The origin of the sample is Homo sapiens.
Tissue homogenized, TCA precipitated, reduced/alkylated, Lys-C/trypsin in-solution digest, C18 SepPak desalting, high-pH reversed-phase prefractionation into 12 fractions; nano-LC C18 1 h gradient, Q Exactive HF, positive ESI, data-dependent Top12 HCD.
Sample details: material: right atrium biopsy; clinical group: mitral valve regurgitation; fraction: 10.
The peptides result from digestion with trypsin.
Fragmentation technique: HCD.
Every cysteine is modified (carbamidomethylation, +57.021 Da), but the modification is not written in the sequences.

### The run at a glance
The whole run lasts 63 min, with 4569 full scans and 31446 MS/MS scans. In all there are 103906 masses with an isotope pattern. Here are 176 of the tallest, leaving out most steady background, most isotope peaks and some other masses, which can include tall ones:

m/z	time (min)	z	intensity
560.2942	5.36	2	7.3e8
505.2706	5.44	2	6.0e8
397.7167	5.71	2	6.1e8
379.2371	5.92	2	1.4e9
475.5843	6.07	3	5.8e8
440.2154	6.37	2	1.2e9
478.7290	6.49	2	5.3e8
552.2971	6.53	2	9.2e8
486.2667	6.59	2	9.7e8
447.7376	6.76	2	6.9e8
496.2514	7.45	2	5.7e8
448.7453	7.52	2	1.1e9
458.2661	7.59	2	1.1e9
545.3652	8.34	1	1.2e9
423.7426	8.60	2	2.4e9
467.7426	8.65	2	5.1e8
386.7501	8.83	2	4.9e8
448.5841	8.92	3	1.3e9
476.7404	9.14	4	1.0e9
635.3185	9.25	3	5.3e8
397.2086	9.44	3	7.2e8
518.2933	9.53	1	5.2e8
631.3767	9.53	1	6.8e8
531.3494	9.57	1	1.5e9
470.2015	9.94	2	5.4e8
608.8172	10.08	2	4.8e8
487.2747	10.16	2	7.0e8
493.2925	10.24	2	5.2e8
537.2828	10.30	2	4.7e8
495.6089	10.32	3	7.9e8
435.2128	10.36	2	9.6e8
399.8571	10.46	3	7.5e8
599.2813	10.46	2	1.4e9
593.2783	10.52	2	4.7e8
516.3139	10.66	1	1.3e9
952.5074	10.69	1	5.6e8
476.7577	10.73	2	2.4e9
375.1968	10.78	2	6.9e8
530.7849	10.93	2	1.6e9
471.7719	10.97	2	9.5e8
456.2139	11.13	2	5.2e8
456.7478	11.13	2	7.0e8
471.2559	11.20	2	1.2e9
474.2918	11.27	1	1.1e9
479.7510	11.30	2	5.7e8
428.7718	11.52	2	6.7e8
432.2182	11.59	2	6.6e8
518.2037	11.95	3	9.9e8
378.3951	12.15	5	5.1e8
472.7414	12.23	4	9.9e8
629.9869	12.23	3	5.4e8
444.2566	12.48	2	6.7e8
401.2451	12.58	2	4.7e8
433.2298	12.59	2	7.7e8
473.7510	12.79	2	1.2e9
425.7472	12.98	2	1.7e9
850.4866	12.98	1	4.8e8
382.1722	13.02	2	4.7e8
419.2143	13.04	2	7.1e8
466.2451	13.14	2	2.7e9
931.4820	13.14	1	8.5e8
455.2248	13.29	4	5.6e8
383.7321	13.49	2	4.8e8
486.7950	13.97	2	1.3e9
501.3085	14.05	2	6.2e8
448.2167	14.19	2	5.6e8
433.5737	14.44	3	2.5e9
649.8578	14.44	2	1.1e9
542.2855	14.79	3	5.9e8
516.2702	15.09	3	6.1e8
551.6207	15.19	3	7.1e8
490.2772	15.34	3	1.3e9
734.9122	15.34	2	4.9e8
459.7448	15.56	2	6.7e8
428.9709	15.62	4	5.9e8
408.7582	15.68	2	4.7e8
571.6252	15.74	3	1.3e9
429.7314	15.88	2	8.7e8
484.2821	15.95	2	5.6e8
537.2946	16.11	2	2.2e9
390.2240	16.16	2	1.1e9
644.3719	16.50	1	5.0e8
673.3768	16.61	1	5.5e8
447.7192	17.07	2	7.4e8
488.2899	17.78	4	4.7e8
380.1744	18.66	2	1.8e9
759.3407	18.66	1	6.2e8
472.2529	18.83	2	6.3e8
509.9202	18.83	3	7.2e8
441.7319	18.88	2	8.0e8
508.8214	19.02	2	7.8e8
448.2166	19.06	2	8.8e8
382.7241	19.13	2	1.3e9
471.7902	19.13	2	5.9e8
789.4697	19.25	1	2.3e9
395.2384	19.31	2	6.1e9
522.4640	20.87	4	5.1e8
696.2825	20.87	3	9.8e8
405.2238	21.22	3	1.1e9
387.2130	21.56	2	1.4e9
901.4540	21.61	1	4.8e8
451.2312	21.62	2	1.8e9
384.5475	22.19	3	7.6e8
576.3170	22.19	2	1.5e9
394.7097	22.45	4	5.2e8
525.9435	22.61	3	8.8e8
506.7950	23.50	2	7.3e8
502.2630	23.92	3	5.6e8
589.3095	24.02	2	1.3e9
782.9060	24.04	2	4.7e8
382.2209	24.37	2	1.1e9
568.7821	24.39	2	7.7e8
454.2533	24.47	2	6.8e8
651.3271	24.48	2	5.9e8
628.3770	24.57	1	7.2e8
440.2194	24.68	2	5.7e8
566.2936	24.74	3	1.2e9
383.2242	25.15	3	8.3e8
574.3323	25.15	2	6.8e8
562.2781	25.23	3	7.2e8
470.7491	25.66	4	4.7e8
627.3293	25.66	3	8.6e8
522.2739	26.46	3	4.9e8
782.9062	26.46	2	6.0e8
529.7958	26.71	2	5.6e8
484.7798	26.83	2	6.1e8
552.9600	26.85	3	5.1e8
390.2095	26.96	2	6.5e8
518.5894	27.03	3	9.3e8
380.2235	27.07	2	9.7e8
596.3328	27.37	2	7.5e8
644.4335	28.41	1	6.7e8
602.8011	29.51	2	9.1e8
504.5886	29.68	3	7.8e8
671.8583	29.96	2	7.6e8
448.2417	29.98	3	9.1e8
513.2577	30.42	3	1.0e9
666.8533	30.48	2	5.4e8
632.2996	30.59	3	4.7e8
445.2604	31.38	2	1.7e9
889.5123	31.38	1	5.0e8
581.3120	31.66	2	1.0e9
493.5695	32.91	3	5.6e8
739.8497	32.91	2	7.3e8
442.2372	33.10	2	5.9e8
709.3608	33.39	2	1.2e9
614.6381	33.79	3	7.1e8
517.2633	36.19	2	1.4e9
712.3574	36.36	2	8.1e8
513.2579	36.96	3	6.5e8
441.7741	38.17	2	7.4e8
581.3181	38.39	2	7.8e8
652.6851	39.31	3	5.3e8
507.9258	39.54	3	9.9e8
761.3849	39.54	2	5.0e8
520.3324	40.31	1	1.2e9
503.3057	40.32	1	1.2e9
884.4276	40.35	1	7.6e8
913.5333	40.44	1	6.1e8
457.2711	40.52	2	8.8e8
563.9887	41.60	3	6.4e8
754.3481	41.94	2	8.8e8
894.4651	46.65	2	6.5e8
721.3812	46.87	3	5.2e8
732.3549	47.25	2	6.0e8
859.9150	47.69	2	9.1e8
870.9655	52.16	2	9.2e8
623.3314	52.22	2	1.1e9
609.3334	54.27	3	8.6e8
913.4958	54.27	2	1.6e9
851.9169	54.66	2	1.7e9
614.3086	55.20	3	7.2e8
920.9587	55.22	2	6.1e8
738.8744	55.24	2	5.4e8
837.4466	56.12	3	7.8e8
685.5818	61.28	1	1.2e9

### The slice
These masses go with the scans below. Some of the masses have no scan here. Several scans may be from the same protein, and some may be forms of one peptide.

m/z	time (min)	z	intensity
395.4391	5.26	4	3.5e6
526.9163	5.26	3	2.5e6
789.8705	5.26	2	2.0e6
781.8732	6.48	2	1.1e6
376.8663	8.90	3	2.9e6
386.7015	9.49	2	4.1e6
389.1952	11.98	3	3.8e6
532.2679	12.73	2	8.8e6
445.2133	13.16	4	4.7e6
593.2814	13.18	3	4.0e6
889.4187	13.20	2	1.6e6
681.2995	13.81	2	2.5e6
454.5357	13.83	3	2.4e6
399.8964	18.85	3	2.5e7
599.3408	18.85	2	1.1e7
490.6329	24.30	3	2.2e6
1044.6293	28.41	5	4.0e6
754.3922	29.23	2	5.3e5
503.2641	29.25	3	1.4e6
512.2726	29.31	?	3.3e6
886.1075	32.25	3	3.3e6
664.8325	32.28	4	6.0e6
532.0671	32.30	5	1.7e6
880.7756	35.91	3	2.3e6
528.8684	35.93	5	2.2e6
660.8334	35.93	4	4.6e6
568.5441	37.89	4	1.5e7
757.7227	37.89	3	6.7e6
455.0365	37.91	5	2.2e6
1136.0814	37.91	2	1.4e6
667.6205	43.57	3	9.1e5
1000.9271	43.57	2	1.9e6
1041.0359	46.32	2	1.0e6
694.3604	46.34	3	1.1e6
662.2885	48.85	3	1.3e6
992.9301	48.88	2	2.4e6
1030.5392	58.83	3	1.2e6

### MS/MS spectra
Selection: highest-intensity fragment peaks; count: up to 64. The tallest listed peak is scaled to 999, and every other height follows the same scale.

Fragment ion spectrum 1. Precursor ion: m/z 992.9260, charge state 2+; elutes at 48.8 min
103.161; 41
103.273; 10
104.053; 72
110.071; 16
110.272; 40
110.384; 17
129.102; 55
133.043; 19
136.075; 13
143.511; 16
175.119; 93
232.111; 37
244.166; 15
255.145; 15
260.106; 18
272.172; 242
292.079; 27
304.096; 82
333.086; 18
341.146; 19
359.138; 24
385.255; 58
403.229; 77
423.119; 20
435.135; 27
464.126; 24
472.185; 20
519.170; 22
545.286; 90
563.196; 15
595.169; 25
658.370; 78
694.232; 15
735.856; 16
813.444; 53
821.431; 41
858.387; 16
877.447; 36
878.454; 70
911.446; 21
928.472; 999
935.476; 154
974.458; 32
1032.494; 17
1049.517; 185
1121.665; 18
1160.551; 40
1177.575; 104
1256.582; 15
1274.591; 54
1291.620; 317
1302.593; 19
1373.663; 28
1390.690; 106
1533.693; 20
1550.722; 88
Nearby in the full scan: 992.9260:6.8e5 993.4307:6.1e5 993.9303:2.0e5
Interpreted peaks:
  175.12 y1 +R
  272.17 y2 +P
  385.26 y3 +I
  545.29 y4 +C
  658.37 y5 +L
  821.43 y6 +Y
  878.45 y7 +G
  935.48 y8 +G
  1049.52 y9 +N
  1177.58 y10 +Q
  1291.62 y11 +N
  1390.69 y12 +V
  1550.72 y13 +C
  304.10 b3 +GDM
  435.14 b4 +M
  595.17 b5 +C
  694.23 b6 +V
  255.15 y2-NH3
  1032.49 y9-NH3
  1160.55 y10-NH3
  1274.59 y11-NH3
  1373.66 y12-NH3
  1533.69 y13-NH3
  232.11 internal-CV-CO
  260.11 internal-CV
  292.08 internal-MC
  423.12 internal-MMC
  104.05 Imm-M
  133.04 Imm-C(cam)
  136.08 Imm-Y
Candidate: GDMMCVNQNGGYLCIPR, probability 0.99

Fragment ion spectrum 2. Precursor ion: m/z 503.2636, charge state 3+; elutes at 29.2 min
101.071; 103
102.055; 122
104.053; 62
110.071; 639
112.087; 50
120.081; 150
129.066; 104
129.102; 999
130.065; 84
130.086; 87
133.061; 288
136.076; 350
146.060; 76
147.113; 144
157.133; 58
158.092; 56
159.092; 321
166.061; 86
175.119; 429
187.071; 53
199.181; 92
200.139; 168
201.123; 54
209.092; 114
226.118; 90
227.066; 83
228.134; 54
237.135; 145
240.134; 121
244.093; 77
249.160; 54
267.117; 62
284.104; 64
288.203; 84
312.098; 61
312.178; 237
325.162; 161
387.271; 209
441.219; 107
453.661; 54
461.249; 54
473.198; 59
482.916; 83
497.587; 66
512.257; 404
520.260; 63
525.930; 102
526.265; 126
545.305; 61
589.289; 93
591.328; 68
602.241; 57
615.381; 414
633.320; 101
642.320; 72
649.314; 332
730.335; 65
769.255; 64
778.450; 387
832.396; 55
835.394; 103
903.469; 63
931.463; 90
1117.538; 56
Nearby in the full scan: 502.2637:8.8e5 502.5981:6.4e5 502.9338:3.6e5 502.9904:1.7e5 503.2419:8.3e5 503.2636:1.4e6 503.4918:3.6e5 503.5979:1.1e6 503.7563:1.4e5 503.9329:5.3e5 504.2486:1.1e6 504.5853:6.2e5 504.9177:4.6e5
Interpreted peaks:
  175.12 y1 +R
  288.20 y2 +I
  387.27 y3 +V
  615.38 y5 +LD
  778.45 y6 +Y
  633.32 y10^2+
  473.20 b4
  602.24 b5 +E
  730.34 b6 +K
  158.09 y1-NH3
  226.12 b2-NH3
  497.59 precursor-NH3^3+
  102.06 Imm-E
  112.09 Imm-R-NH3
  136.08 Imm-Y
Candidate: NKDDEKYLDVIR, probability 0.98

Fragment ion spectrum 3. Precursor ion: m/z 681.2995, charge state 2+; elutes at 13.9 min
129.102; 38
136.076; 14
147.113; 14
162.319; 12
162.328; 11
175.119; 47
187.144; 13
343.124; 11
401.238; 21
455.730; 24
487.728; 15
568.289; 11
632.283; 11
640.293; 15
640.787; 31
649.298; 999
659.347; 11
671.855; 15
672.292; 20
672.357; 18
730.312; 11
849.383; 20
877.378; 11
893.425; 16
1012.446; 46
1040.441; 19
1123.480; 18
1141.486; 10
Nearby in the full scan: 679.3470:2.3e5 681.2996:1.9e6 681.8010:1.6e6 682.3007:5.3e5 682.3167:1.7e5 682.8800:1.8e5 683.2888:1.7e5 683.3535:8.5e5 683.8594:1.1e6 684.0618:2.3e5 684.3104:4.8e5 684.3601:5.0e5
Interpreted peaks:
  175.12 y1 +R
  632.28 y4 +FYM[+15.9949]
  487.73 y7^2+ +GRE
  730.31 b7
  877.38 b8 +F
  1040.44 b9 +Y
  568.29 y4-CH4SO
  455.73 y7-CH4SO^2+
  1123.48 b10-CH4SO
  849.38 a8
  1012.45 a9
  649.30 precursor-CH4SO^2+
  672.29 precursor-H2O^2+
  136.08 Imm-Y
Candidate: SGNEGREFYM[+15.9949]R, probability 0.90

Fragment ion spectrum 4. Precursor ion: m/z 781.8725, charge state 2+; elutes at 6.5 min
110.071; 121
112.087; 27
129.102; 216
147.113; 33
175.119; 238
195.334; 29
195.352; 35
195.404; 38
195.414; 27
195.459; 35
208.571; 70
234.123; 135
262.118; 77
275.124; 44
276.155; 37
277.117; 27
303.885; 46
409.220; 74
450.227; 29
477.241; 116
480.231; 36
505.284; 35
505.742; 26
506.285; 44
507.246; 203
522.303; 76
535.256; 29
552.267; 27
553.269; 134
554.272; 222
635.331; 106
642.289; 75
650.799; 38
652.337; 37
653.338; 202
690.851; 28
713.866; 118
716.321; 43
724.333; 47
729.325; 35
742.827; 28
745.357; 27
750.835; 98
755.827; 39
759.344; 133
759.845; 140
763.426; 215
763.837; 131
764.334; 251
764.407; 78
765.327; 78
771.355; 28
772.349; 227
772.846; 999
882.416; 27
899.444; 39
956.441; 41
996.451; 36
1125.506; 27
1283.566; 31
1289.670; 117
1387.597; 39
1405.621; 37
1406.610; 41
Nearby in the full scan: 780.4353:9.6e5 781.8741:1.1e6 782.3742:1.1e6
Interpreted peaks:
  147.11 y1 +K
  276.16 y2 +E
  535.26 y4 +QM
  480.23 b4
  771.36 b6 +QY
  899.44 b7 +K
  450.23 b7^2+
  129.10 y1-H2O
  882.42 b7-NH3
  505.74 b8-H2O^2+
  110.07 Imm-H
  112.09 Imm-R-NH3
Candidate: RHADQYKEQMEK, probability 0.90

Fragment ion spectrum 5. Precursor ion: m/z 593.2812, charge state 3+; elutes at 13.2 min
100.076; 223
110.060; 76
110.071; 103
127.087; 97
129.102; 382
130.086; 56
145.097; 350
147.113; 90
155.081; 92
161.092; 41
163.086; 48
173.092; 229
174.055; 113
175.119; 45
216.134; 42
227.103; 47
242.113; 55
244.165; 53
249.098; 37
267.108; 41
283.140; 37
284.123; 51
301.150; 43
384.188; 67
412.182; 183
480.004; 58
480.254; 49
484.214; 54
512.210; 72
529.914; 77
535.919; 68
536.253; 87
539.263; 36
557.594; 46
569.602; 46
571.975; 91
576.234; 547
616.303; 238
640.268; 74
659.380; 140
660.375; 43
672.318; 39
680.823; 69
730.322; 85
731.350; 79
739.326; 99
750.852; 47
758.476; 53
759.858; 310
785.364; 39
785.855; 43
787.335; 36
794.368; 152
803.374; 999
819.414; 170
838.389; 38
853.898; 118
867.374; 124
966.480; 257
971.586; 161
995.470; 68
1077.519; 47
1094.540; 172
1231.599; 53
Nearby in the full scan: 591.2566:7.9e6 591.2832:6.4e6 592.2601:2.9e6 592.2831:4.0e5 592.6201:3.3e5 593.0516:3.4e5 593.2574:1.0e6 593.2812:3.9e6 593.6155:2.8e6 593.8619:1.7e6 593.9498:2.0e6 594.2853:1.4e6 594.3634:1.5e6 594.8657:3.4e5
Interpreted peaks:
  147.11 y1 +K
  659.38 y6
  819.41 y7 +C
  966.48 y8 +F
  1094.54 y9 +Q
  1231.60 y10 +H
  616.30 y10^2+
  680.82 y11^2+ +E
  731.35 y12^2+ +T
  759.86 y13^2+ +G
  803.37 y14^2+ +S
  535.92 y14^3+
  853.90 y15^2+ +T
  569.60 y15^3+
  173.09 b2 +AT
  129.10 y1-H2O
  130.09 y1-NH3
  1077.52 y9-NH3
  539.26 y9-NH3^2+
  750.85 y13-H2O^2+
  794.37 y14-H2O^2+
  155.08 b2-H2O
  242.11 b3-H2O
  145.10 a2
  249.10 internal-EH-H2O
  267.11 internal-EH
  110.07 Imm-H
  536.25 y14^3+ M+1
Candidate: ATSGTEHQFCGGRLEK, probability 0.99

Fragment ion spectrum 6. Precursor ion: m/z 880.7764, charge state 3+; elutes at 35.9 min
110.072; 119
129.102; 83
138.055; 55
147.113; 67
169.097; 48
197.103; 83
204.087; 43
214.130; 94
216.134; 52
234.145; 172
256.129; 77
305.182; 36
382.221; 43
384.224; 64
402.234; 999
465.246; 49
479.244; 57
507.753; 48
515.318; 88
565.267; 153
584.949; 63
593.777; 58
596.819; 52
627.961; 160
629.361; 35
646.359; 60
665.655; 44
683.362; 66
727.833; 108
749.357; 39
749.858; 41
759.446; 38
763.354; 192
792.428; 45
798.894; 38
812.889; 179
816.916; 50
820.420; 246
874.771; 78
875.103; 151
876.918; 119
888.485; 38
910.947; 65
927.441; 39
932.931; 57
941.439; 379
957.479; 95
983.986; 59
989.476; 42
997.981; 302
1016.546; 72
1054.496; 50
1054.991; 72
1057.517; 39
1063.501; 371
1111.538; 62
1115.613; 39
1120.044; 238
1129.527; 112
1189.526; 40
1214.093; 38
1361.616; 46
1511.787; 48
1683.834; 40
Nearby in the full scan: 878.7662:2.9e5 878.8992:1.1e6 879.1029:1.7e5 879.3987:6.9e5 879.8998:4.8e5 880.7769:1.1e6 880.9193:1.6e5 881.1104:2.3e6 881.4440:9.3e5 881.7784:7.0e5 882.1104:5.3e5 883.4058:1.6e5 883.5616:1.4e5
Interpreted peaks:
  147.11 y1 +K
  234.15 y2 +S
  305.18 y3 +A
  402.23 y4 +P
  515.32 y5 +I
  646.36 y6 +M
  759.45 y7 +I
  888.49 y8 +E
  1016.55 y9 +Q
  1115.61 y10 +V
  1511.79 y15
  1683.83 y17 +GD
  910.95 y18^2+ +H
  1214.09 y24^2+
  214.13 b2 +GR
  382.22 b4 +PA
  683.36 b7 +PGF
  820.42 b8 +H
  957.48 b9 +H
  479.24 b9^2+
  507.75 b10^2+ +G
  1129.53 b11 +D
  565.27 b11^2+
  593.78 b12^2+ +G
  727.83 b15^2+ +PGN
  763.35 b16^2+ +A
  812.89 b17^2+ +V
  876.92 b18^2+ +Q
  941.44 b19^2+ +E
  997.98 b20^2+ +I
  1063.50 b21^2+ +M
  1120.04 b22^2+ +I
  129.10 y1-H2O
  216.13 y2-H2O
  384.22 y4-H2O
  197.10 b2-NH3
  932.93 b19-NH3^2+
  989.48 b20-NH3^2+
  1054.50 b21-H2O^2+
  1054.99 b21-NH3^2+
  792.43 a8
  874.77 precursor-H2O^3+
  875.10 precursor-NH3^3+
  169.10 internal-PA
  256.13 internal-PAS
  110.07 Imm-H
Candidate: GRPAPGFHHGDGPGNAVQEIMIPASK, probability 0.99

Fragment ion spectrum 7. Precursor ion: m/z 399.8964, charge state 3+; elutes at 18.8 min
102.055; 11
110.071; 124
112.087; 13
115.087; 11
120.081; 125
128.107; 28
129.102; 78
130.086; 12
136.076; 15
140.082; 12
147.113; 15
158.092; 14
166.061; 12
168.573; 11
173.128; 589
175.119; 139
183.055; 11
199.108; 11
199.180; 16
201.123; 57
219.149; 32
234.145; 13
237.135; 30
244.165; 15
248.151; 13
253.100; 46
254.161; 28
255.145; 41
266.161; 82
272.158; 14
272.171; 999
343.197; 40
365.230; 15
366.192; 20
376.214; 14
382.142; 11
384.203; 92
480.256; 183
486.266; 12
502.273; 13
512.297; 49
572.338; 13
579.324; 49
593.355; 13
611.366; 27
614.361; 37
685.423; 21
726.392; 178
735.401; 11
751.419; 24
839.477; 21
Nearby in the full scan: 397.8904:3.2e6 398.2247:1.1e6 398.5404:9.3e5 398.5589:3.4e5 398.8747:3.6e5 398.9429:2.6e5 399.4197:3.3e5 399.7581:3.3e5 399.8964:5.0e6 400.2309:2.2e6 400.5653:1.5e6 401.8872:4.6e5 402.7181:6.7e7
Interpreted peaks:
  175.12 y1 +R
  272.17 y2 +P
  486.27 y4 +VD
  614.36 y5 +K
  751.42 y6 +H
  376.21 y6^2+
  201.12 b2 +SL
  158.09 y1-NH3
  254.16 y2-H2O
  255.15 y2-NH3
  173.13 a2
  237.14 internal-VH
  266.16 internal-HK
  343.20 internal-KVD
  365.23 internal-VHK
  384.20 internal-FVH
  480.26 internal-HKVD
  512.30 internal-FVHK
  110.07 Imm-H
  112.09 Imm-R-NH3
  120.08 Imm-F
Candidate: SLFVHKVDPR, probability 0.99

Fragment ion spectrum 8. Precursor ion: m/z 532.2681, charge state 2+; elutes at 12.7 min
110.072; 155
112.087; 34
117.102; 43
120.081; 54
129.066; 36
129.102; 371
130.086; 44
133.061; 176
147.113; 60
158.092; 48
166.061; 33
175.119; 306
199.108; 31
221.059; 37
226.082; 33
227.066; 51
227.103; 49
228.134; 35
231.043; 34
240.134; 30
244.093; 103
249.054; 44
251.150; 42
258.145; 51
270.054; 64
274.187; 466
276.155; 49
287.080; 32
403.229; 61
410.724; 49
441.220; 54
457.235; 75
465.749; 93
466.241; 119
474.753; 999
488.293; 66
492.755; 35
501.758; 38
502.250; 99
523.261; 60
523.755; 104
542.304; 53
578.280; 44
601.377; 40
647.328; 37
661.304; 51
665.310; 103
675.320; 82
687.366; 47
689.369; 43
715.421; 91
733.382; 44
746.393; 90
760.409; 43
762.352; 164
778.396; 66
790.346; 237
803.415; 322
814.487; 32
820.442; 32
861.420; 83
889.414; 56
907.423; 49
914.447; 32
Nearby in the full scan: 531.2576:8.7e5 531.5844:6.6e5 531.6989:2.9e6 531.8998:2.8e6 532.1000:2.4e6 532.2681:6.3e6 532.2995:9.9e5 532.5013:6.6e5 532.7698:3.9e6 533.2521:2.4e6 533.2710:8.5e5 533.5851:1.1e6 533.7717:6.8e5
Interpreted peaks:
  175.12 y1 +R
  274.19 y2 +V
  403.23 y3 +E
  820.44 y7
  410.72 y7^2+
  474.75 y8^2+ +Q
  244.09 b2 +DQ
  661.30 b6
  790.35 b7 +E
  889.41 b8 +V
  158.09 y1-NH3
  542.30 y4-NH3
  689.37 y5-NH3
  746.39 y6-NH3
  803.42 y7-NH3
  465.75 y8-H2O^2+
  466.24 y8-NH3^2+
  226.08 b2-H2O
  227.07 b2-NH3
  762.35 a7
  861.42 a8
  523.26 precursor-H2O^2+
  523.76 precursor-NH3^2+
  112.09 Imm-R-NH3
  120.08 Imm-F
Candidate: DQGGFREVR, probability 0.95

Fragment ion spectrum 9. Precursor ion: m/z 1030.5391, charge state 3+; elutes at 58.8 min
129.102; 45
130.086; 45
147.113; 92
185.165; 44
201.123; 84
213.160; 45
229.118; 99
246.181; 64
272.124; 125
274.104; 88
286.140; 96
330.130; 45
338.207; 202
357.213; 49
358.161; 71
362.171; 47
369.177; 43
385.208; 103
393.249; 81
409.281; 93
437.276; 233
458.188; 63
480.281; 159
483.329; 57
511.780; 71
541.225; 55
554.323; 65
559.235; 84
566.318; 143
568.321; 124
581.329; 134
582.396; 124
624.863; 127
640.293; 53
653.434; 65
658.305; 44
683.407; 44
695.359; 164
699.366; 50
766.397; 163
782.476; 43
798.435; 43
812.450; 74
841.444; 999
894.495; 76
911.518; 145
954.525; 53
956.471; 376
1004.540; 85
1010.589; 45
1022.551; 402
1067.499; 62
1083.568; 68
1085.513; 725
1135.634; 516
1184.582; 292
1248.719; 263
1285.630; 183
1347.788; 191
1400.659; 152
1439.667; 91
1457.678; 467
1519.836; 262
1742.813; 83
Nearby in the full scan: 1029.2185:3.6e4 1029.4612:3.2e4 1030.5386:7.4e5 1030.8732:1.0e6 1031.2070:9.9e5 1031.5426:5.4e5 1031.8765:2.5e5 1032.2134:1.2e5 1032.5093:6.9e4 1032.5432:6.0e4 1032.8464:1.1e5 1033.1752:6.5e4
Interpreted peaks:
  147.11 y1 +K
  246.18 y2 +V
  393.25 y3 +F
  480.28 y4 +S
  581.33 y5 +T
  841.44 y7 +PY
  956.47 y8 +D
  1085.51 y9 +E
  1184.58 y10 +V
  1285.63 y11 +T
  1400.66 y12 +D
  1457.68 y13 +G
  1742.81 y16 +GDI
  338.21 b3 +[-17.0265]-QII
  437.28 b4 +V
  566.32 b5 +E
  695.36 b6 +E
  766.40 b7 +A
  894.50 b8 +K
  1022.55 b9 +Q
  511.78 b9^2+
  1135.63 b10 +I
  568.32 b10^2+
  1248.72 b11 +L
  624.86 b11^2+
  1347.79 b12 +V
  1519.84 b14 +GD
  129.10 y1-H2O
  130.09 y1-NH3
  1067.50 y9-H2O
  1439.67 y13-H2O
  1004.54 b9-H2O
  409.28 a4
  185.17 internal-IV-CO
  201.12 internal-TV
  213.16 internal-IV
  229.12 internal-VE
  272.12 internal-VGD
  274.10 internal-GDT
  286.14 internal-GDI
  330.13 internal-EEA
  358.16 internal-VEE
  362.17 internal-PYT
  385.21 internal-LVGD
  483.33 internal-KQIL
Candidate: [-17.0265]-QIIVEEAKQILVGDIGDTVEDPYTSFVK, probability 0.99

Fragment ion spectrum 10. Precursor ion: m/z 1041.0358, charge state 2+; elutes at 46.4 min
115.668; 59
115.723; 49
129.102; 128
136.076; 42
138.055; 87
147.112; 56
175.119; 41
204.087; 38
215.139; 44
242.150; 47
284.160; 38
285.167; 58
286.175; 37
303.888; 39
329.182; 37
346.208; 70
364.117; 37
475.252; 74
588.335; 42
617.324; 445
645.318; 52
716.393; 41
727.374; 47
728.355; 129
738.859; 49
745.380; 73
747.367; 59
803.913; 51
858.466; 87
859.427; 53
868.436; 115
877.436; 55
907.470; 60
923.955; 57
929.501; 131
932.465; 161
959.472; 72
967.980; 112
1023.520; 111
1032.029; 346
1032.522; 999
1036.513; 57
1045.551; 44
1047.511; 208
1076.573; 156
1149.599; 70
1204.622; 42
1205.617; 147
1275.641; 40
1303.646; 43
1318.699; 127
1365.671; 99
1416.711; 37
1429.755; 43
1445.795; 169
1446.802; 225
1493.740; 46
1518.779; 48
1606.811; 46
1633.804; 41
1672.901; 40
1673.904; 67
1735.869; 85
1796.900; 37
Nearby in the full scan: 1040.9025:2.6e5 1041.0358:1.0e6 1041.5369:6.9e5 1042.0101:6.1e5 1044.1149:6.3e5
Interpreted peaks:
  147.11 y1 +K
  346.21 y3 +QA
  475.25 y4 +E
  588.34 y5 +L
  716.39 y6 +Q
  932.47 y8 +SE
  1045.55 y9 +L
  1303.65 y11 +EE
  1416.71 y12 +L
  1796.90 y16
  285.17 b2 +QR
  907.47 b8
  1036.51 b9 +E
  1149.60 b10 +L
  1365.67 b12 +SE
  1493.74 b13 +Q
  747.37 b13^2+
  1606.81 b14 +L
  803.91 b14^2+
  1735.87 b15 +E
  868.44 b15^2+
  967.98 b17^2+ +QA
  129.10 y1-H2O
  329.18 y3-NH3
  738.86 b13-NH3^2+
  859.43 b15-H2O^2+
  923.96 b16-NH3^2+
  959.47 b17-NH3^2+
  1032.03 precursor-H2O^2+
  1032.52 precursor-NH3^2+
  242.15 internal-QL
  286.18 internal-TAL
Candidate: QRHATALEELSEQLEQAK, probability 0.99
Likely co-fragmented peptide: VTTM[+15.9949]DAELEFAIQPNTTGK (2+, m/z 1041.51): y6 617.32, y7 745.38, y8 858.47, y9 929.50, y10 1076.57, y11 1205.62, y12 1318.70, y14 1518.78, y15 1633.80

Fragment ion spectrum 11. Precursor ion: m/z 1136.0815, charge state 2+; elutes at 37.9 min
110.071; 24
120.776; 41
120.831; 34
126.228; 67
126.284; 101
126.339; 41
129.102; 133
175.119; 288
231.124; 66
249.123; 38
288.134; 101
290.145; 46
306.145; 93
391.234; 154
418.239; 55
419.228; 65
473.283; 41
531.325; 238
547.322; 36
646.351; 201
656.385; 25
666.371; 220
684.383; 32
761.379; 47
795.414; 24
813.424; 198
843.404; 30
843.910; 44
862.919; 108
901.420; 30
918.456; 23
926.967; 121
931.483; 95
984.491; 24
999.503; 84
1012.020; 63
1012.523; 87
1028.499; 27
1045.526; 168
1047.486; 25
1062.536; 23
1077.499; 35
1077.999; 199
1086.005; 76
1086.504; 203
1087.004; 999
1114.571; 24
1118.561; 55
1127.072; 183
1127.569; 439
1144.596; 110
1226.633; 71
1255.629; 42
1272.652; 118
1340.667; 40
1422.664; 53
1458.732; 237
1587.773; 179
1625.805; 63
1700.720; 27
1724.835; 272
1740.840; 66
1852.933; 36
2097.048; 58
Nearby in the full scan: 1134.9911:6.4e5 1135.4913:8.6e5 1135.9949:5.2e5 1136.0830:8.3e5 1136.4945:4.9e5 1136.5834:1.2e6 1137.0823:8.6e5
Interpreted peaks:
  175.12 y1 +R
  290.15 y2 +D
  418.24 y3 +K
  531.33 y4 +I
  646.35 y5 +D
  761.38 y6 +D
  931.48 y8 +GL
  1045.53 y9 +N
  1144.60 y10 +V
  1272.65 y11 +Q
  1458.73 y12 +W
  1587.77 y13 +E
  1724.84 y14 +H
  862.92 y14^2+
  1852.93 y15 +K
  926.97 y15^2+
  1012.02 y17^2+ +GI
  1062.54 y18^2+ +T
  249.12 b2 +FT
  306.15 b3 +G
  419.23 b4 +I
  547.32 b5 +K
  684.38 b6 +H
  813.42 b7 +E
  999.50 b8 +W
  1127.57 b9 +Q
  1226.63 b10 +V
  1340.67 b11 +N
  1625.81 b14 +GLD
  1740.84 b15 +D
  2097.05 b18 +IKD
  1028.50 y9-NH3
  1255.63 y11-NH3
  288.13 b3-H2O
  666.37 b6-H2O
  795.41 b7-H2O
  918.46 b16-H2O^2+
  391.23 a4
  656.39 a6
  1127.07 precursor-H2O^2+
  110.07 Imm-H
  1012.52 y17^2+ M+1
Candidate: FTGIKHEWQVNGLDDIKDR, probability 0.99

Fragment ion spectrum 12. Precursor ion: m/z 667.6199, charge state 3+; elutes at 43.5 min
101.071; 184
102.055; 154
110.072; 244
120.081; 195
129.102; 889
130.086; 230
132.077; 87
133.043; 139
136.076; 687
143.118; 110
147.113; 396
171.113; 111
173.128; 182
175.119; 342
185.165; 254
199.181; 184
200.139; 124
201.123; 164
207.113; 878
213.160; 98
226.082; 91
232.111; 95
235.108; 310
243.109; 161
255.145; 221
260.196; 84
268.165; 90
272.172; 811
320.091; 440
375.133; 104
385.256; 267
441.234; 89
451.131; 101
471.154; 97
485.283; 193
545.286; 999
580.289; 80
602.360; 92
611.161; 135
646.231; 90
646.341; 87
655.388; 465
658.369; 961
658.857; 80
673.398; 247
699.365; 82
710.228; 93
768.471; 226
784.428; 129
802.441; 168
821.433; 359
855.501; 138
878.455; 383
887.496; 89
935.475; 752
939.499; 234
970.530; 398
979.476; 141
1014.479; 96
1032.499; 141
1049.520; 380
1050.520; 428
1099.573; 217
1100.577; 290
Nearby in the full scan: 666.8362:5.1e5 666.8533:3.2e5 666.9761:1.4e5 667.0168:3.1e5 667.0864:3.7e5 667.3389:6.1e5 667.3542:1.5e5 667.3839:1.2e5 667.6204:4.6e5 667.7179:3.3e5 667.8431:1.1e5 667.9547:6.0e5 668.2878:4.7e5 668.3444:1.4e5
Relative to scan 1, the neutral mass is about 16.00 Da heavier. Shared peaks include scan 1's y2, y3, y4, y5, y6, y7, y8 and y9. Moved by the same mass: scan 1's b3 to 320.09, b4 to 451.13, b5 to 611.16, b6 to 710.23.
Interpreted peaks:
  175.12 y1 +R
  272.17 y2 +P
  385.26 y3 +I
  545.29 y4 +C
  658.37 y5 +L
  821.43 y6 +Y
  878.46 y7 +G
  935.48 y8 +G
  1049.52 y9 +N
  320.09 b3 +GDM[+15.9949]
  451.13 b4 +M
  611.16 b5 +C
  710.23 b6 +V
  255.15 y2-NH3
  1032.50 y9-NH3
  646.23 b6-CH4SO
  243.11 internal-NQ
  101.07 Imm-Q
  133.04 Imm-C(cam)
  136.08 Imm-Y
  1050.52 y9 M+1
Candidate: GDM[+15.9949]MCVNQNGGYLCIPR, probability 0.95

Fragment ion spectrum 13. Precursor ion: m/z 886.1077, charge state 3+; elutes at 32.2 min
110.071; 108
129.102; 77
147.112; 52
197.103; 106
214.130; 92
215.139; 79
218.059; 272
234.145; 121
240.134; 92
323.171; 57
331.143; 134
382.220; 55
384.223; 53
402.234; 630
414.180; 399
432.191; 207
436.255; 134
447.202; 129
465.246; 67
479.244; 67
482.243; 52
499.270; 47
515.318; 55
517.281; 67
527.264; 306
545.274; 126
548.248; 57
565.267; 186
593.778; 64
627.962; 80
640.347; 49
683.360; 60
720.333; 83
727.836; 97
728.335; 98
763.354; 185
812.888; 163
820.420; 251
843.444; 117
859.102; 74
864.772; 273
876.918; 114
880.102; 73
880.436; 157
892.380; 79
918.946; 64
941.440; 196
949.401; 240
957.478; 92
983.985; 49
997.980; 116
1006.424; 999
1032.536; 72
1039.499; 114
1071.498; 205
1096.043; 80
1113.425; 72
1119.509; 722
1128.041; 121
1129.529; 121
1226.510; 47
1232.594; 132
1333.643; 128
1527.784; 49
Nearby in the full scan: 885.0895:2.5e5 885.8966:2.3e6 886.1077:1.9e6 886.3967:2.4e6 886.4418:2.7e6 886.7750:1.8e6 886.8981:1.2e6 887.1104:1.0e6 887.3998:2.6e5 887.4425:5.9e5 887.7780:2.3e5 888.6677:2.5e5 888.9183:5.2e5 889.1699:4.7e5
Against scan 6, this peptide measures about 15.99 Da heavier. Shared peaks include that scan's b17^2+, b18^2+, b19^2+, b20^2+, y1, y2, y4 and y5. Shifted by that mass, divided by the ion's charge: that scan's b21^2+ to 1071.50, b22^2+ to 1128.04, y9 to 1032.54, y15 to 1527.78, y18^2+ to 918.95.
Interpreted peaks:
  147.11 y1 +K
  234.15 y2 +S
  402.23 y4 +PA
  515.32 y5 +I
  1032.54 y9
  1527.78 y15
  918.95 y18^2+ +HGD
  214.13 b2 +GR
  382.22 b4 +PA
  683.36 b7 +PGF
  820.42 b8 +H
  957.48 b9 +H
  479.24 b9^2+
  1129.53 b11 +GD
  565.27 b11^2+
  593.78 b12^2+ +G
  727.84 b15^2+ +PGN
  763.35 b16^2+ +A
  812.89 b17^2+ +V
  876.92 b18^2+ +Q
  941.44 b19^2+ +E
  997.98 b20^2+ +I
  1071.50 b21^2+ +M[+15.9949]
  1128.04 b22^2+ +I
  129.10 y1-H2O
  384.22 y4-H2O
  197.10 b2-NH3
  864.77 precursor-CH4SO^3+
  880.10 precursor-H2O^3+
  880.44 precursor-NH3^3+
  323.17 internal-PAPG
  110.07 Imm-H
  728.34 b15^2+ M+1
Candidate: GRPAPGFHHGDGPGNAVQEIM[+15.9949]IPASK, probability 0.99

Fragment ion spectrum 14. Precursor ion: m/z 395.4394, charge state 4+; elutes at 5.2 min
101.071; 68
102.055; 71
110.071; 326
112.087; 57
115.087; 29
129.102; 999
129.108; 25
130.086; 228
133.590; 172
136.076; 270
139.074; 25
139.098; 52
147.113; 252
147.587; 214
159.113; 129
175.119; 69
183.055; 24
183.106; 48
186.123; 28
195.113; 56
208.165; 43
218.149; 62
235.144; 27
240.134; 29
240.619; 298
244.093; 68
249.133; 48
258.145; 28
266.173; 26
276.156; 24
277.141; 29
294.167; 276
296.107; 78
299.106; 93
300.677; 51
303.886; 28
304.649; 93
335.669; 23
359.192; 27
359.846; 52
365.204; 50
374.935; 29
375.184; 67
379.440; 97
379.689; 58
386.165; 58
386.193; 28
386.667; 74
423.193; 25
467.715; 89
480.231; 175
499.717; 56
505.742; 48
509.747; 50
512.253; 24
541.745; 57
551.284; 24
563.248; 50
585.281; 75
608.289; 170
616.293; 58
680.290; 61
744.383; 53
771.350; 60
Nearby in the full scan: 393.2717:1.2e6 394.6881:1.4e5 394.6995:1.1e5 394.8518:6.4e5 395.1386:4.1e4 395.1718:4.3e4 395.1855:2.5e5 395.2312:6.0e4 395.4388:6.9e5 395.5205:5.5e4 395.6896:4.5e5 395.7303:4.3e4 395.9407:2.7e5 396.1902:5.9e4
Relative to scan 4, the neutral mass is about 16.00 Da heavier. Recurring here: that scan's b4, b6, y1 and y2.
Interpreted peaks:
  147.11 y1 +K
  276.16 y2 +E
  423.19 y3 +M[+15.9949]
  680.29 y5 +EQ
  294.17 b2 +RH
  147.59 b2^2+
  365.20 b3 +A
  183.11 b3^2+
  480.23 b4 +D
  240.62 b4^2+
  608.29 b5 +Q
  304.65 b5^2+
  771.35 b6 +Y
  129.10 y1-H2O
  130.09 y1-NH3
  258.15 y2-H2O
  359.19 y3-CH4SO
  616.29 y5-CH4SO
  744.38 y6-CH4SO
  541.75 y8-NH3^2+
  277.14 b2-NH3
  139.07 b2-NH3^2+
  505.74 b8-H2O^2+
  266.17 a2
  379.44 precursor-CH4SO^4+
  244.09 internal-DQ
  101.07 Imm-Q
  102.06 Imm-E
  110.07 Imm-H
  112.09 Imm-R-NH3
  136.08 Imm-Y
  379.69 precursor-CH4SO^4+ M+1
Candidate: RHADQYKEQM[+15.9949]EK, probability 0.99

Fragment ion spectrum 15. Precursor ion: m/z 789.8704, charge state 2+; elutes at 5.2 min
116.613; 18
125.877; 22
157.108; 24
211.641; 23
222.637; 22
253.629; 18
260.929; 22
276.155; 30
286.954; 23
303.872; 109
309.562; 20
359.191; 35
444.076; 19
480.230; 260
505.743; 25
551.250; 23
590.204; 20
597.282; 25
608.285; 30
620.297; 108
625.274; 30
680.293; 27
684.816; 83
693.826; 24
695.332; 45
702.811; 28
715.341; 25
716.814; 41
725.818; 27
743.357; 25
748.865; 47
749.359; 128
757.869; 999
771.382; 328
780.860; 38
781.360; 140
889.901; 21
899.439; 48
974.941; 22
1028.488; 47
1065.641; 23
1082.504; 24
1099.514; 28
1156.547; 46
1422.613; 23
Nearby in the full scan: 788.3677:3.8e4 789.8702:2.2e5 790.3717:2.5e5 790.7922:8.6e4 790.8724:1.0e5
Same neutral mass as scan 14, in a different charge state and at about the same time. Recurring here: scan 14's b4, b5, y2 and y5.
Interpreted peaks:
  276.16 y2 +EK
  551.25 y4 +QM[+15.9949]
  680.29 y5 +E
  1099.51 y8 +QYK
  1422.61 y11 +HAD
  480.23 b4
  608.29 b5 +Q
  899.44 b7 +YK
  1028.49 b8 +E
  1156.55 b9 +Q
  716.81 b11^2+ +M[+15.9949]E
  359.19 y3-CH4SO
  702.81 y11-H2O^2+
  505.74 b8-H2O^2+
  757.87 precursor-CH4SO^2+
  780.86 precursor-H2O^2+
  781.36 precursor-NH3^2+
Candidate: RHADQYKEQM[+15.9949]EK, probability 0.99

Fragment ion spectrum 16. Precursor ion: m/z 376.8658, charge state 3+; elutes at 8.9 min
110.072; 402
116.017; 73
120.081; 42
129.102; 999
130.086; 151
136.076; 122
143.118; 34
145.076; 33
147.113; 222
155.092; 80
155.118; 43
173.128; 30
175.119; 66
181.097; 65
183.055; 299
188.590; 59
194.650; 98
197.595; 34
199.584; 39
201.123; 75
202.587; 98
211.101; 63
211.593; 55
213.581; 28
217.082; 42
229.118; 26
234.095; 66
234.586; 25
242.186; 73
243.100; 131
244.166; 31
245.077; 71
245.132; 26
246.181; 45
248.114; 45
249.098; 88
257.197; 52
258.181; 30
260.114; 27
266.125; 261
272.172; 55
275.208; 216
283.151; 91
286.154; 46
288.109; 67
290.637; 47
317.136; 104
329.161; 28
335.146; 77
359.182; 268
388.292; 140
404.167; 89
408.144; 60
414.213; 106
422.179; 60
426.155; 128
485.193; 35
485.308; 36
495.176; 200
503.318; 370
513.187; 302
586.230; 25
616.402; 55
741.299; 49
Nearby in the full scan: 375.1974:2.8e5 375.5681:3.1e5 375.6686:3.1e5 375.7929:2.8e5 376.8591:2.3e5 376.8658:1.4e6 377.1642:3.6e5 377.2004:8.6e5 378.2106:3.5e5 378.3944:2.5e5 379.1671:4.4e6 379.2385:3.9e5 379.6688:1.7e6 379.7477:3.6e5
Interpreted peaks:
  147.11 y1 +K
  275.21 y2 +K
  388.29 y3 +L
  194.65 y3^2+
  503.32 y4 +D
  616.40 y5 +I
  266.13 b2 +HQ
  426.16 b3 +C
  213.58 b3^2+
  513.19 b4 +S
  741.30 b6 +ID
  129.10 y1-H2O
  130.09 y1-NH3
  257.20 y2-H2O
  258.18 y2-NH3
  485.31 y4-H2O
  248.11 b2-H2O
  249.10 b2-NH3
  408.14 b3-H2O
  495.18 b4-H2O
  485.19 a4
  173.13 internal-SI-CO
  201.12 internal-SI
  229.12 internal-ID
  242.19 internal-LK
  110.07 Imm-H
Candidate: HQCSIDLKK, probability 0.99

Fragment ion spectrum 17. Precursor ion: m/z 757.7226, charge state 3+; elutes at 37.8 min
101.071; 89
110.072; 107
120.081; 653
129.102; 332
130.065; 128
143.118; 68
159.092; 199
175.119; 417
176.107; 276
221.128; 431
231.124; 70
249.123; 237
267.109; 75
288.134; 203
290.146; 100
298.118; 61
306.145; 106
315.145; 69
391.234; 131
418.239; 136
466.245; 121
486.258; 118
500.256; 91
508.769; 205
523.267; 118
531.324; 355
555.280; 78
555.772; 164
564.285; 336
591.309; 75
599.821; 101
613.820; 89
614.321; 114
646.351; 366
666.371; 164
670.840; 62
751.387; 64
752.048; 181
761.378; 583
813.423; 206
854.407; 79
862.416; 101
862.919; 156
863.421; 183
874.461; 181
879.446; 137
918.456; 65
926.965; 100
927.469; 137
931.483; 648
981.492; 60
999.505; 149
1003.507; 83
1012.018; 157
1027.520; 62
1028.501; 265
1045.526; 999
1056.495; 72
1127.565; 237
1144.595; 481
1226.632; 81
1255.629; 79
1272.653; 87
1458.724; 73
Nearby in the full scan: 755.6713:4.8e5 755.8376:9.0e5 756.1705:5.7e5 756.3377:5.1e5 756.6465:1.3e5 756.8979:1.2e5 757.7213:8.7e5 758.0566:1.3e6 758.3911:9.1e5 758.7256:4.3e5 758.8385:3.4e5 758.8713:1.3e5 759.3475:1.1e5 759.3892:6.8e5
The same neutral mass as scan 11, at another charge and at about the same time. Recurring here: scan 11's y8, y9, y10, y11, y12, y14^2+, y15^2+ and y17^2+.
Interpreted peaks:
  175.12 y1 +R
  290.15 y2 +D
  418.24 y3 +K
  531.32 y4 +I
  646.35 y5 +D
  761.38 y6 +D
  874.46 y7 +L
  931.48 y8 +G
  466.25 y8^2+
  1045.53 y9 +N
  523.27 y9^2+
  1144.60 y10 +V
  1272.65 y11 +Q
  1458.72 y12 +W
  862.92 y14^2+ +HE
  926.97 y15^2+ +K
  1012.02 y17^2+ +GI
  249.12 b2 +FT
  306.15 b3 +G
  813.42 b7
  999.51 b8 +W
  500.26 b8^2+
  1127.57 b9 +Q
  564.29 b9^2+
  1226.63 b10 +V
  613.82 b10^2+
  670.84 b11^2+ +N
  927.47 b16^2+
  1027.52 y9-H2O
  1028.50 y9-NH3
  1255.63 y11-NH3
  854.41 y14-NH3^2+
  1003.51 y17-NH3^2+
  288.13 b3-H2O
  666.37 b6-H2O
  981.49 b8-H2O
  555.28 b9-H2O^2+
  555.77 b9-NH3^2+
  918.46 b16-H2O^2+
  221.13 a2
  752.05 precursor-NH3^3+
  267.11 internal-HE
  315.15 internal-WQ
  101.07 Imm-Q
  110.07 Imm-H
  120.08 Imm-F
  159.09 Imm-W
  614.32 b10^2+ M+1
  863.42 y14^2+ M+1
Candidate: FTGIKHEWQVNGLDDIKDR, probability 0.99

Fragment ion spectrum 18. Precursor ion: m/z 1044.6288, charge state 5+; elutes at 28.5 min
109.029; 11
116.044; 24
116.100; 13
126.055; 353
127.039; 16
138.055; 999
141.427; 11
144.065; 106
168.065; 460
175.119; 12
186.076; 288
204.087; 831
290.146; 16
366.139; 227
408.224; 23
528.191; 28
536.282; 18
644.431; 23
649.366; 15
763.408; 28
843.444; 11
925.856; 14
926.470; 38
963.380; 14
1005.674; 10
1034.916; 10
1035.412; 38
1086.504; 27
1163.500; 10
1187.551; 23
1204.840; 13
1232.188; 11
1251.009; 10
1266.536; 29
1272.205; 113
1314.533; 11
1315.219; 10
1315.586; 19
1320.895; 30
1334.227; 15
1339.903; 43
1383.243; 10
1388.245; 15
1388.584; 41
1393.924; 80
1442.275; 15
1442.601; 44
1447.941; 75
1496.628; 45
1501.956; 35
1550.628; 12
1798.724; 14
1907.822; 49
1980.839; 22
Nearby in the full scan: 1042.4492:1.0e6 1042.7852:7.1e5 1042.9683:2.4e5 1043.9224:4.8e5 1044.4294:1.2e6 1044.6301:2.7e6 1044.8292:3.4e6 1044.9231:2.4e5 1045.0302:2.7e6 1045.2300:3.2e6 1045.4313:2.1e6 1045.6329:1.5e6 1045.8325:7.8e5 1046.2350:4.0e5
Interpreted peaks: -
Candidate: none found

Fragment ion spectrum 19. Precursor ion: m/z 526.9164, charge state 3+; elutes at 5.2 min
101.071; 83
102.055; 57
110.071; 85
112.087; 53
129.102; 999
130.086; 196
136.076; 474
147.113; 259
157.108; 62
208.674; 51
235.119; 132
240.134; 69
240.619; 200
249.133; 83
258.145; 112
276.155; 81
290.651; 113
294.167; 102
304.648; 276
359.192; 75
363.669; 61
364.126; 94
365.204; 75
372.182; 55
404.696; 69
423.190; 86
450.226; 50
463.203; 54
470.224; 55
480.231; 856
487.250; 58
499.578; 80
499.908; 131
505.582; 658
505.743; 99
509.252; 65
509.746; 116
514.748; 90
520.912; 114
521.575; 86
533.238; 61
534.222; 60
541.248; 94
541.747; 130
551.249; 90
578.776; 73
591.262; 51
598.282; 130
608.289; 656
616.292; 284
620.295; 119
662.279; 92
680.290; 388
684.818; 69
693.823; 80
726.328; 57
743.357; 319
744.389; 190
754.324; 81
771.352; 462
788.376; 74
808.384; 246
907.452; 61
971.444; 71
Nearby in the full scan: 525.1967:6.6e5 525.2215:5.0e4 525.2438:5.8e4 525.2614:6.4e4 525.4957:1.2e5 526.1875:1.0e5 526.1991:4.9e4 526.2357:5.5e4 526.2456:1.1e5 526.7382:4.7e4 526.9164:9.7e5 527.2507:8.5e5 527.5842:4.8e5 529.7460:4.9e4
The same neutral mass as scan 15, at another charge and at about the same time. The peaks in common include scan 15's b4, b5, y2, y4 and y5.
Interpreted peaks:
  147.11 y1 +K
  276.16 y2 +E
  423.19 y3 +M[+15.9949]
  551.25 y4 +Q
  680.29 y5 +E
  808.38 y6 +K
  404.70 y6^2+
  971.44 y7 +Y
  294.17 b2 +RH
  365.20 b3 +A
  480.23 b4 +D
  240.62 b4^2+
  608.29 b5 +Q
  304.65 b5^2+
  771.35 b6 +Y
  450.23 b7^2+ +K
  514.75 b8^2+ +E
  578.78 b9^2+ +Q
  129.10 y1-H2O
  130.09 y1-NH3
  258.15 y2-H2O
  359.19 y3-CH4SO
  487.25 y4-CH4SO
  533.24 y4-H2O
  534.22 y4-NH3
  616.29 y5-CH4SO
  662.28 y5-H2O
  744.39 y6-CH4SO
  907.45 y7-CH4SO
  541.25 y8-H2O^2+
  541.75 y8-NH3^2+
  463.20 b4-NH3
  591.26 b5-NH3
  754.32 b6-NH3
  505.74 b8-H2O^2+
  743.36 a6
  505.58 precursor-CH4SO^3+
  520.91 precursor-H2O^3+
  101.07 Imm-Q
  102.06 Imm-E
  110.07 Imm-H
  112.09 Imm-R-NH3
  136.08 Imm-Y
Candidate: RHADQYKEQM[+15.9949]EK, probability 0.99

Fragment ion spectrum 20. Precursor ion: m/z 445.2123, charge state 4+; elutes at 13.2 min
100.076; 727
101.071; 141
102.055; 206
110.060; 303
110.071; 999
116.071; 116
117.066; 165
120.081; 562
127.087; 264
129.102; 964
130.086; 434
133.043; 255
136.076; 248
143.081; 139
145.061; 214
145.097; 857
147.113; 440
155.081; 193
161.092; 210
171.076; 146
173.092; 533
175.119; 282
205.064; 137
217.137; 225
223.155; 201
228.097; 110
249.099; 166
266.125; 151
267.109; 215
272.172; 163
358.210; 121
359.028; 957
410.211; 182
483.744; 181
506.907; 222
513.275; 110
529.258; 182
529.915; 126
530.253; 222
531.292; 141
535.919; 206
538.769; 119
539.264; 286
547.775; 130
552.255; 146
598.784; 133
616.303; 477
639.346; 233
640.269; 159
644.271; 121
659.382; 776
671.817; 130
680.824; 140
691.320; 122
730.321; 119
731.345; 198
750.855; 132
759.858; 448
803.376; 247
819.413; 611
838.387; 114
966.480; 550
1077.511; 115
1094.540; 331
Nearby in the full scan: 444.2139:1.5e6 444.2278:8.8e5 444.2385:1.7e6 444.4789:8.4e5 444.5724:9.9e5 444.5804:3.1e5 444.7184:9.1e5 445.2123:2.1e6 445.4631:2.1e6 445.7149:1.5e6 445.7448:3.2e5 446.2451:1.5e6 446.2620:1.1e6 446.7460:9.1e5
Same neutral mass as scan 5, in a different charge state and at about the same time. Recurring here: that scan's y8, y9, y10^2+, y11^2+, y12^2+, y13^2+, y14^2+ and y14^3+.
Interpreted peaks:
  147.11 y1 +K
  659.38 y6
  819.41 y7 +C
  410.21 y7^2+
  966.48 y8 +F
  483.74 y8^2+
  1094.54 y9 +Q
  547.78 y9^2+
  616.30 y10^2+ +H
  680.82 y11^2+ +E
  731.35 y12^2+ +T
  759.86 y13^2+ +G
  506.91 y13^3+
  803.38 y14^2+ +S
  535.92 y14^3+
  173.09 b2 +AT
  129.10 y1-H2O
  130.09 y1-NH3
  1077.51 y9-NH3
  538.77 y9-H2O^2+
  539.26 y9-NH3^2+
  671.82 y11-H2O^2+
  750.86 y13-H2O^2+
  155.08 b2-H2O
  145.10 a2
  117.07 internal-SG-CO
  145.06 internal-SG
  249.10 internal-EH-H2O
  266.13 internal-HQ
  267.11 internal-EH
  101.07 Imm-Q
  102.06 Imm-E
  110.07 Imm-H
  120.08 Imm-F
  133.04 Imm-C(cam)
Candidate: ATSGTEHQFCGGRLEK, probability 0.99

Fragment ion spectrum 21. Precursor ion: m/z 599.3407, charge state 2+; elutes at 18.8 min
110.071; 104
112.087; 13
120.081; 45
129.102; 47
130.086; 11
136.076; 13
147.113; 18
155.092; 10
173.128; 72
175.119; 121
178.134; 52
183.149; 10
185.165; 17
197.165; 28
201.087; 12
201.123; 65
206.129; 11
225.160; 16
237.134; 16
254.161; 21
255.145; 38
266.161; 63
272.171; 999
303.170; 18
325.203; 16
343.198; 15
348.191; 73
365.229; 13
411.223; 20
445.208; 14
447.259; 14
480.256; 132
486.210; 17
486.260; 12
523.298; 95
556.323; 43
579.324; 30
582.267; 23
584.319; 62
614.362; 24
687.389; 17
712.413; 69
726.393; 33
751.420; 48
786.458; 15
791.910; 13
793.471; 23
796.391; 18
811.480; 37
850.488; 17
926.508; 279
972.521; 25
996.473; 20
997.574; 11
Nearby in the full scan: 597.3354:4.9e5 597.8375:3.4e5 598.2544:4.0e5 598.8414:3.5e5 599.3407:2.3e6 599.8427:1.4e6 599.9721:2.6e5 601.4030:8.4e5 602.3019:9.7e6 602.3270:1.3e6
Same neutral mass as scan 7, at another charge and at about the same time. Shared peaks include that scan's b2, y1, y2, y5 and y6.
Interpreted peaks:
  175.12 y1 +R
  272.17 y2 +P
  614.36 y5 +KVD
  751.42 y6 +H
  850.49 y7 +V
  201.12 b2 +SL
  348.19 b3 +F
  447.26 b4 +V
  584.32 b5 +H
  712.41 b6 +K
  811.48 b7 +V
  926.51 b8 +D
  254.16 y2-H2O
  255.15 y2-NH3
  793.47 b7-H2O
  173.13 a2
  556.32 a5
  237.13 internal-VH
  266.16 internal-HK
  343.20 internal-KVD
  365.23 internal-VHK
  480.26 internal-HKVD
  110.07 Imm-H
  112.09 Imm-R-NH3
  120.08 Imm-F
Candidate: SLFVHKVDPR, probability 0.99

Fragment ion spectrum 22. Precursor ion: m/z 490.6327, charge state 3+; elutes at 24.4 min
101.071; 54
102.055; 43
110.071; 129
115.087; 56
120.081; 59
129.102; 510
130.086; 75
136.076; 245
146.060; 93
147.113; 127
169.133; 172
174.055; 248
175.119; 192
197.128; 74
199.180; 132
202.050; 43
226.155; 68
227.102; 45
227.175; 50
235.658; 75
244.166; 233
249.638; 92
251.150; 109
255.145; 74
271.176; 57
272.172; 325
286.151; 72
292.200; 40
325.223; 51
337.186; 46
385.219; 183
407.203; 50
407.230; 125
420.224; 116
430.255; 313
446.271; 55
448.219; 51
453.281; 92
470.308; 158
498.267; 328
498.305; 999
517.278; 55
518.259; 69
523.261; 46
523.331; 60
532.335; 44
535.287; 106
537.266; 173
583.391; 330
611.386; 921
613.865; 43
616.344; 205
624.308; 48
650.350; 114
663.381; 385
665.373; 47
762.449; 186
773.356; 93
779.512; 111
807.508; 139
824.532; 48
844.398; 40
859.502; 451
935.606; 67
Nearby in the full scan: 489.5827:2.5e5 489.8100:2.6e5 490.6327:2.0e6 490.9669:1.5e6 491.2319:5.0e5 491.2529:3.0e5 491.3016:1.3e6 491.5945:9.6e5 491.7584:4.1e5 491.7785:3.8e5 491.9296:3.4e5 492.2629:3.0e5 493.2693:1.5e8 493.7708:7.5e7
Interpreted peaks:
  147.11 y1 +K
  244.17 y2 +P
  407.23 y3 +Y
  535.29 y4 +Q
  663.38 y5 +K
  762.45 y6 +V
  859.50 y7 +P
  430.26 y7^2+
  286.15 b2 +ER
  385.22 b3 +V
  498.31 b4 +L
  611.39 b5 +I
  807.51 b7 +PV
  935.61 b8 +K
  532.34 b9^2+ +Q
  613.87 b10^2+ +Y
  129.10 y1-H2O
  130.09 y1-NH3
  226.16 y2-H2O
  517.28 y4-H2O
  518.26 y4-NH3
  523.33 b9-H2O^2+
  102.06 a1
  470.31 a4
  583.39 a5
  779.51 a7
  169.13 internal-PV-CO
  197.13 internal-PV
  199.18 internal-LI-CO
  227.18 internal-LI
  325.22 internal-PVK
  420.22 internal-KQY
  453.28 internal-PVKQ
  616.34 internal-PVKQY
  101.07 Imm-Q
  136.08 Imm-Y
Candidate: ERVLIPVKQYPK, probability 0.99

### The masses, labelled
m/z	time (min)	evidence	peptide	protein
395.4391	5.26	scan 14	RHADQYKEQM[+15.9949]EK	MYH10
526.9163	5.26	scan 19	RHADQYKEQM[+15.9949]EK	MYH10
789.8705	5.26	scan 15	RHADQYKEQM[+15.9949]EK	MYH10
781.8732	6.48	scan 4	RHADQYKEQMEK	MYH10
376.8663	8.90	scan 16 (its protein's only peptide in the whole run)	HQCSIDLKK	DDI1 (or a close relative) (rests on one peptide)
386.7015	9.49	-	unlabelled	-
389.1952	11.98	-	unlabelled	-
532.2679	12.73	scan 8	DQGGFREVR	FUBP1
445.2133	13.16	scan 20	ATSGTEHQFCGGRLEK	PCOLCE
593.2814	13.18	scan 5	ATSGTEHQFCGGRLEK	PCOLCE
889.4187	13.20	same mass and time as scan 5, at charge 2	ATSGTEHQFCGGRLEK	PCOLCE
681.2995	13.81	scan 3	SGNEGREFYM[+15.9949]R	FBLN5
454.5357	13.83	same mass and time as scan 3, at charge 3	SGNEGREFYM[+15.9949]R	FBLN5
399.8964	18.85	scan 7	SLFVHKVDPR	NIPSNAP1
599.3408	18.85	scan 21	SLFVHKVDPR	NIPSNAP1
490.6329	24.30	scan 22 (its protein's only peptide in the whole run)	ERVLIPVKQYPK	KHDRBS1 (or a close relative) (rests on one peptide)
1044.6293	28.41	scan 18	unlabelled	-
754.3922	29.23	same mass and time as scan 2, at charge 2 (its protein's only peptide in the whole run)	NKDDEKYLDVIR	MTM1 (rests on one peptide)
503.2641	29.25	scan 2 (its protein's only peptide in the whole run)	NKDDEKYLDVIR	MTM1 (rests on one peptide)
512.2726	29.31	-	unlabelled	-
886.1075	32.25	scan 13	GRPAPGFHHGDGPGNAVQEIM[+15.9949]IPASK	FUBP1
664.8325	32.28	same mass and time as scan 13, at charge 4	GRPAPGFHHGDGPGNAVQEIM[+15.9949]IPASK	FUBP1
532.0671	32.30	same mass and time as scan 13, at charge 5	GRPAPGFHHGDGPGNAVQEIM[+15.9949]IPASK	FUBP1
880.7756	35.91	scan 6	GRPAPGFHHGDGPGNAVQEIMIPASK	FUBP1
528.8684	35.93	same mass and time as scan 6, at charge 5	GRPAPGFHHGDGPGNAVQEIMIPASK	FUBP1
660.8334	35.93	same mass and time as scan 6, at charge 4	GRPAPGFHHGDGPGNAVQEIMIPASK	FUBP1
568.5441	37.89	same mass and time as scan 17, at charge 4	FTGIKHEWQVNGLDDIKDR	CFL2
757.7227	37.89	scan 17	FTGIKHEWQVNGLDDIKDR	CFL2
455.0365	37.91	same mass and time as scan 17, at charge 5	FTGIKHEWQVNGLDDIKDR	CFL2
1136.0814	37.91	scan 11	FTGIKHEWQVNGLDDIKDR	CFL2
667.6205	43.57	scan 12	GDM[+15.9949]MCVNQNGGYLCIPR	FBLN5
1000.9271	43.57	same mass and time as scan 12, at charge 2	GDM[+15.9949]MCVNQNGGYLCIPR	FBLN5
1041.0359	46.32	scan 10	QRHATALEELSEQLEQAK	MYH10
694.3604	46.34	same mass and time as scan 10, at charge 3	QRHATALEELSEQLEQAK	MYH10
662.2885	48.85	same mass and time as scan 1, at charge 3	GDMMCVNQNGGYLCIPR	FBLN5
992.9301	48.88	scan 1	GDMMCVNQNGGYLCIPR	FBLN5
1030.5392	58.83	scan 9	[-17.0265]-QIIVEEAKQILVGDIGDTVEDPYTSFVK	CFL2

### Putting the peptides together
- Scans 1, 3 and 12: 2 peptides of Fibulin-5 (FBLN5, Q9UBX5). These scans cover residues 55-71 and 385-395 of its 448 residues.
- Scans 4, 10, 14, 15 and 19: 2 peptides of Myosin-10 (MYH10, P35580). These scans cover residues 1199-1216 and 1863-1874 of its 1976 residues.
- Scans 6, 8 and 13: 2 peptides of Far upstream element-binding protein 1 (FUBP1, Q96AE4). These scans cover residues 171-196 and 257-265 of its 644 residues.
- Scans 9, 11 and 17: 2 peptides of Cofilin-2 (CFL2, Q9Y281). These scans cover residues 46-73 and 128-146 of its 166 residues.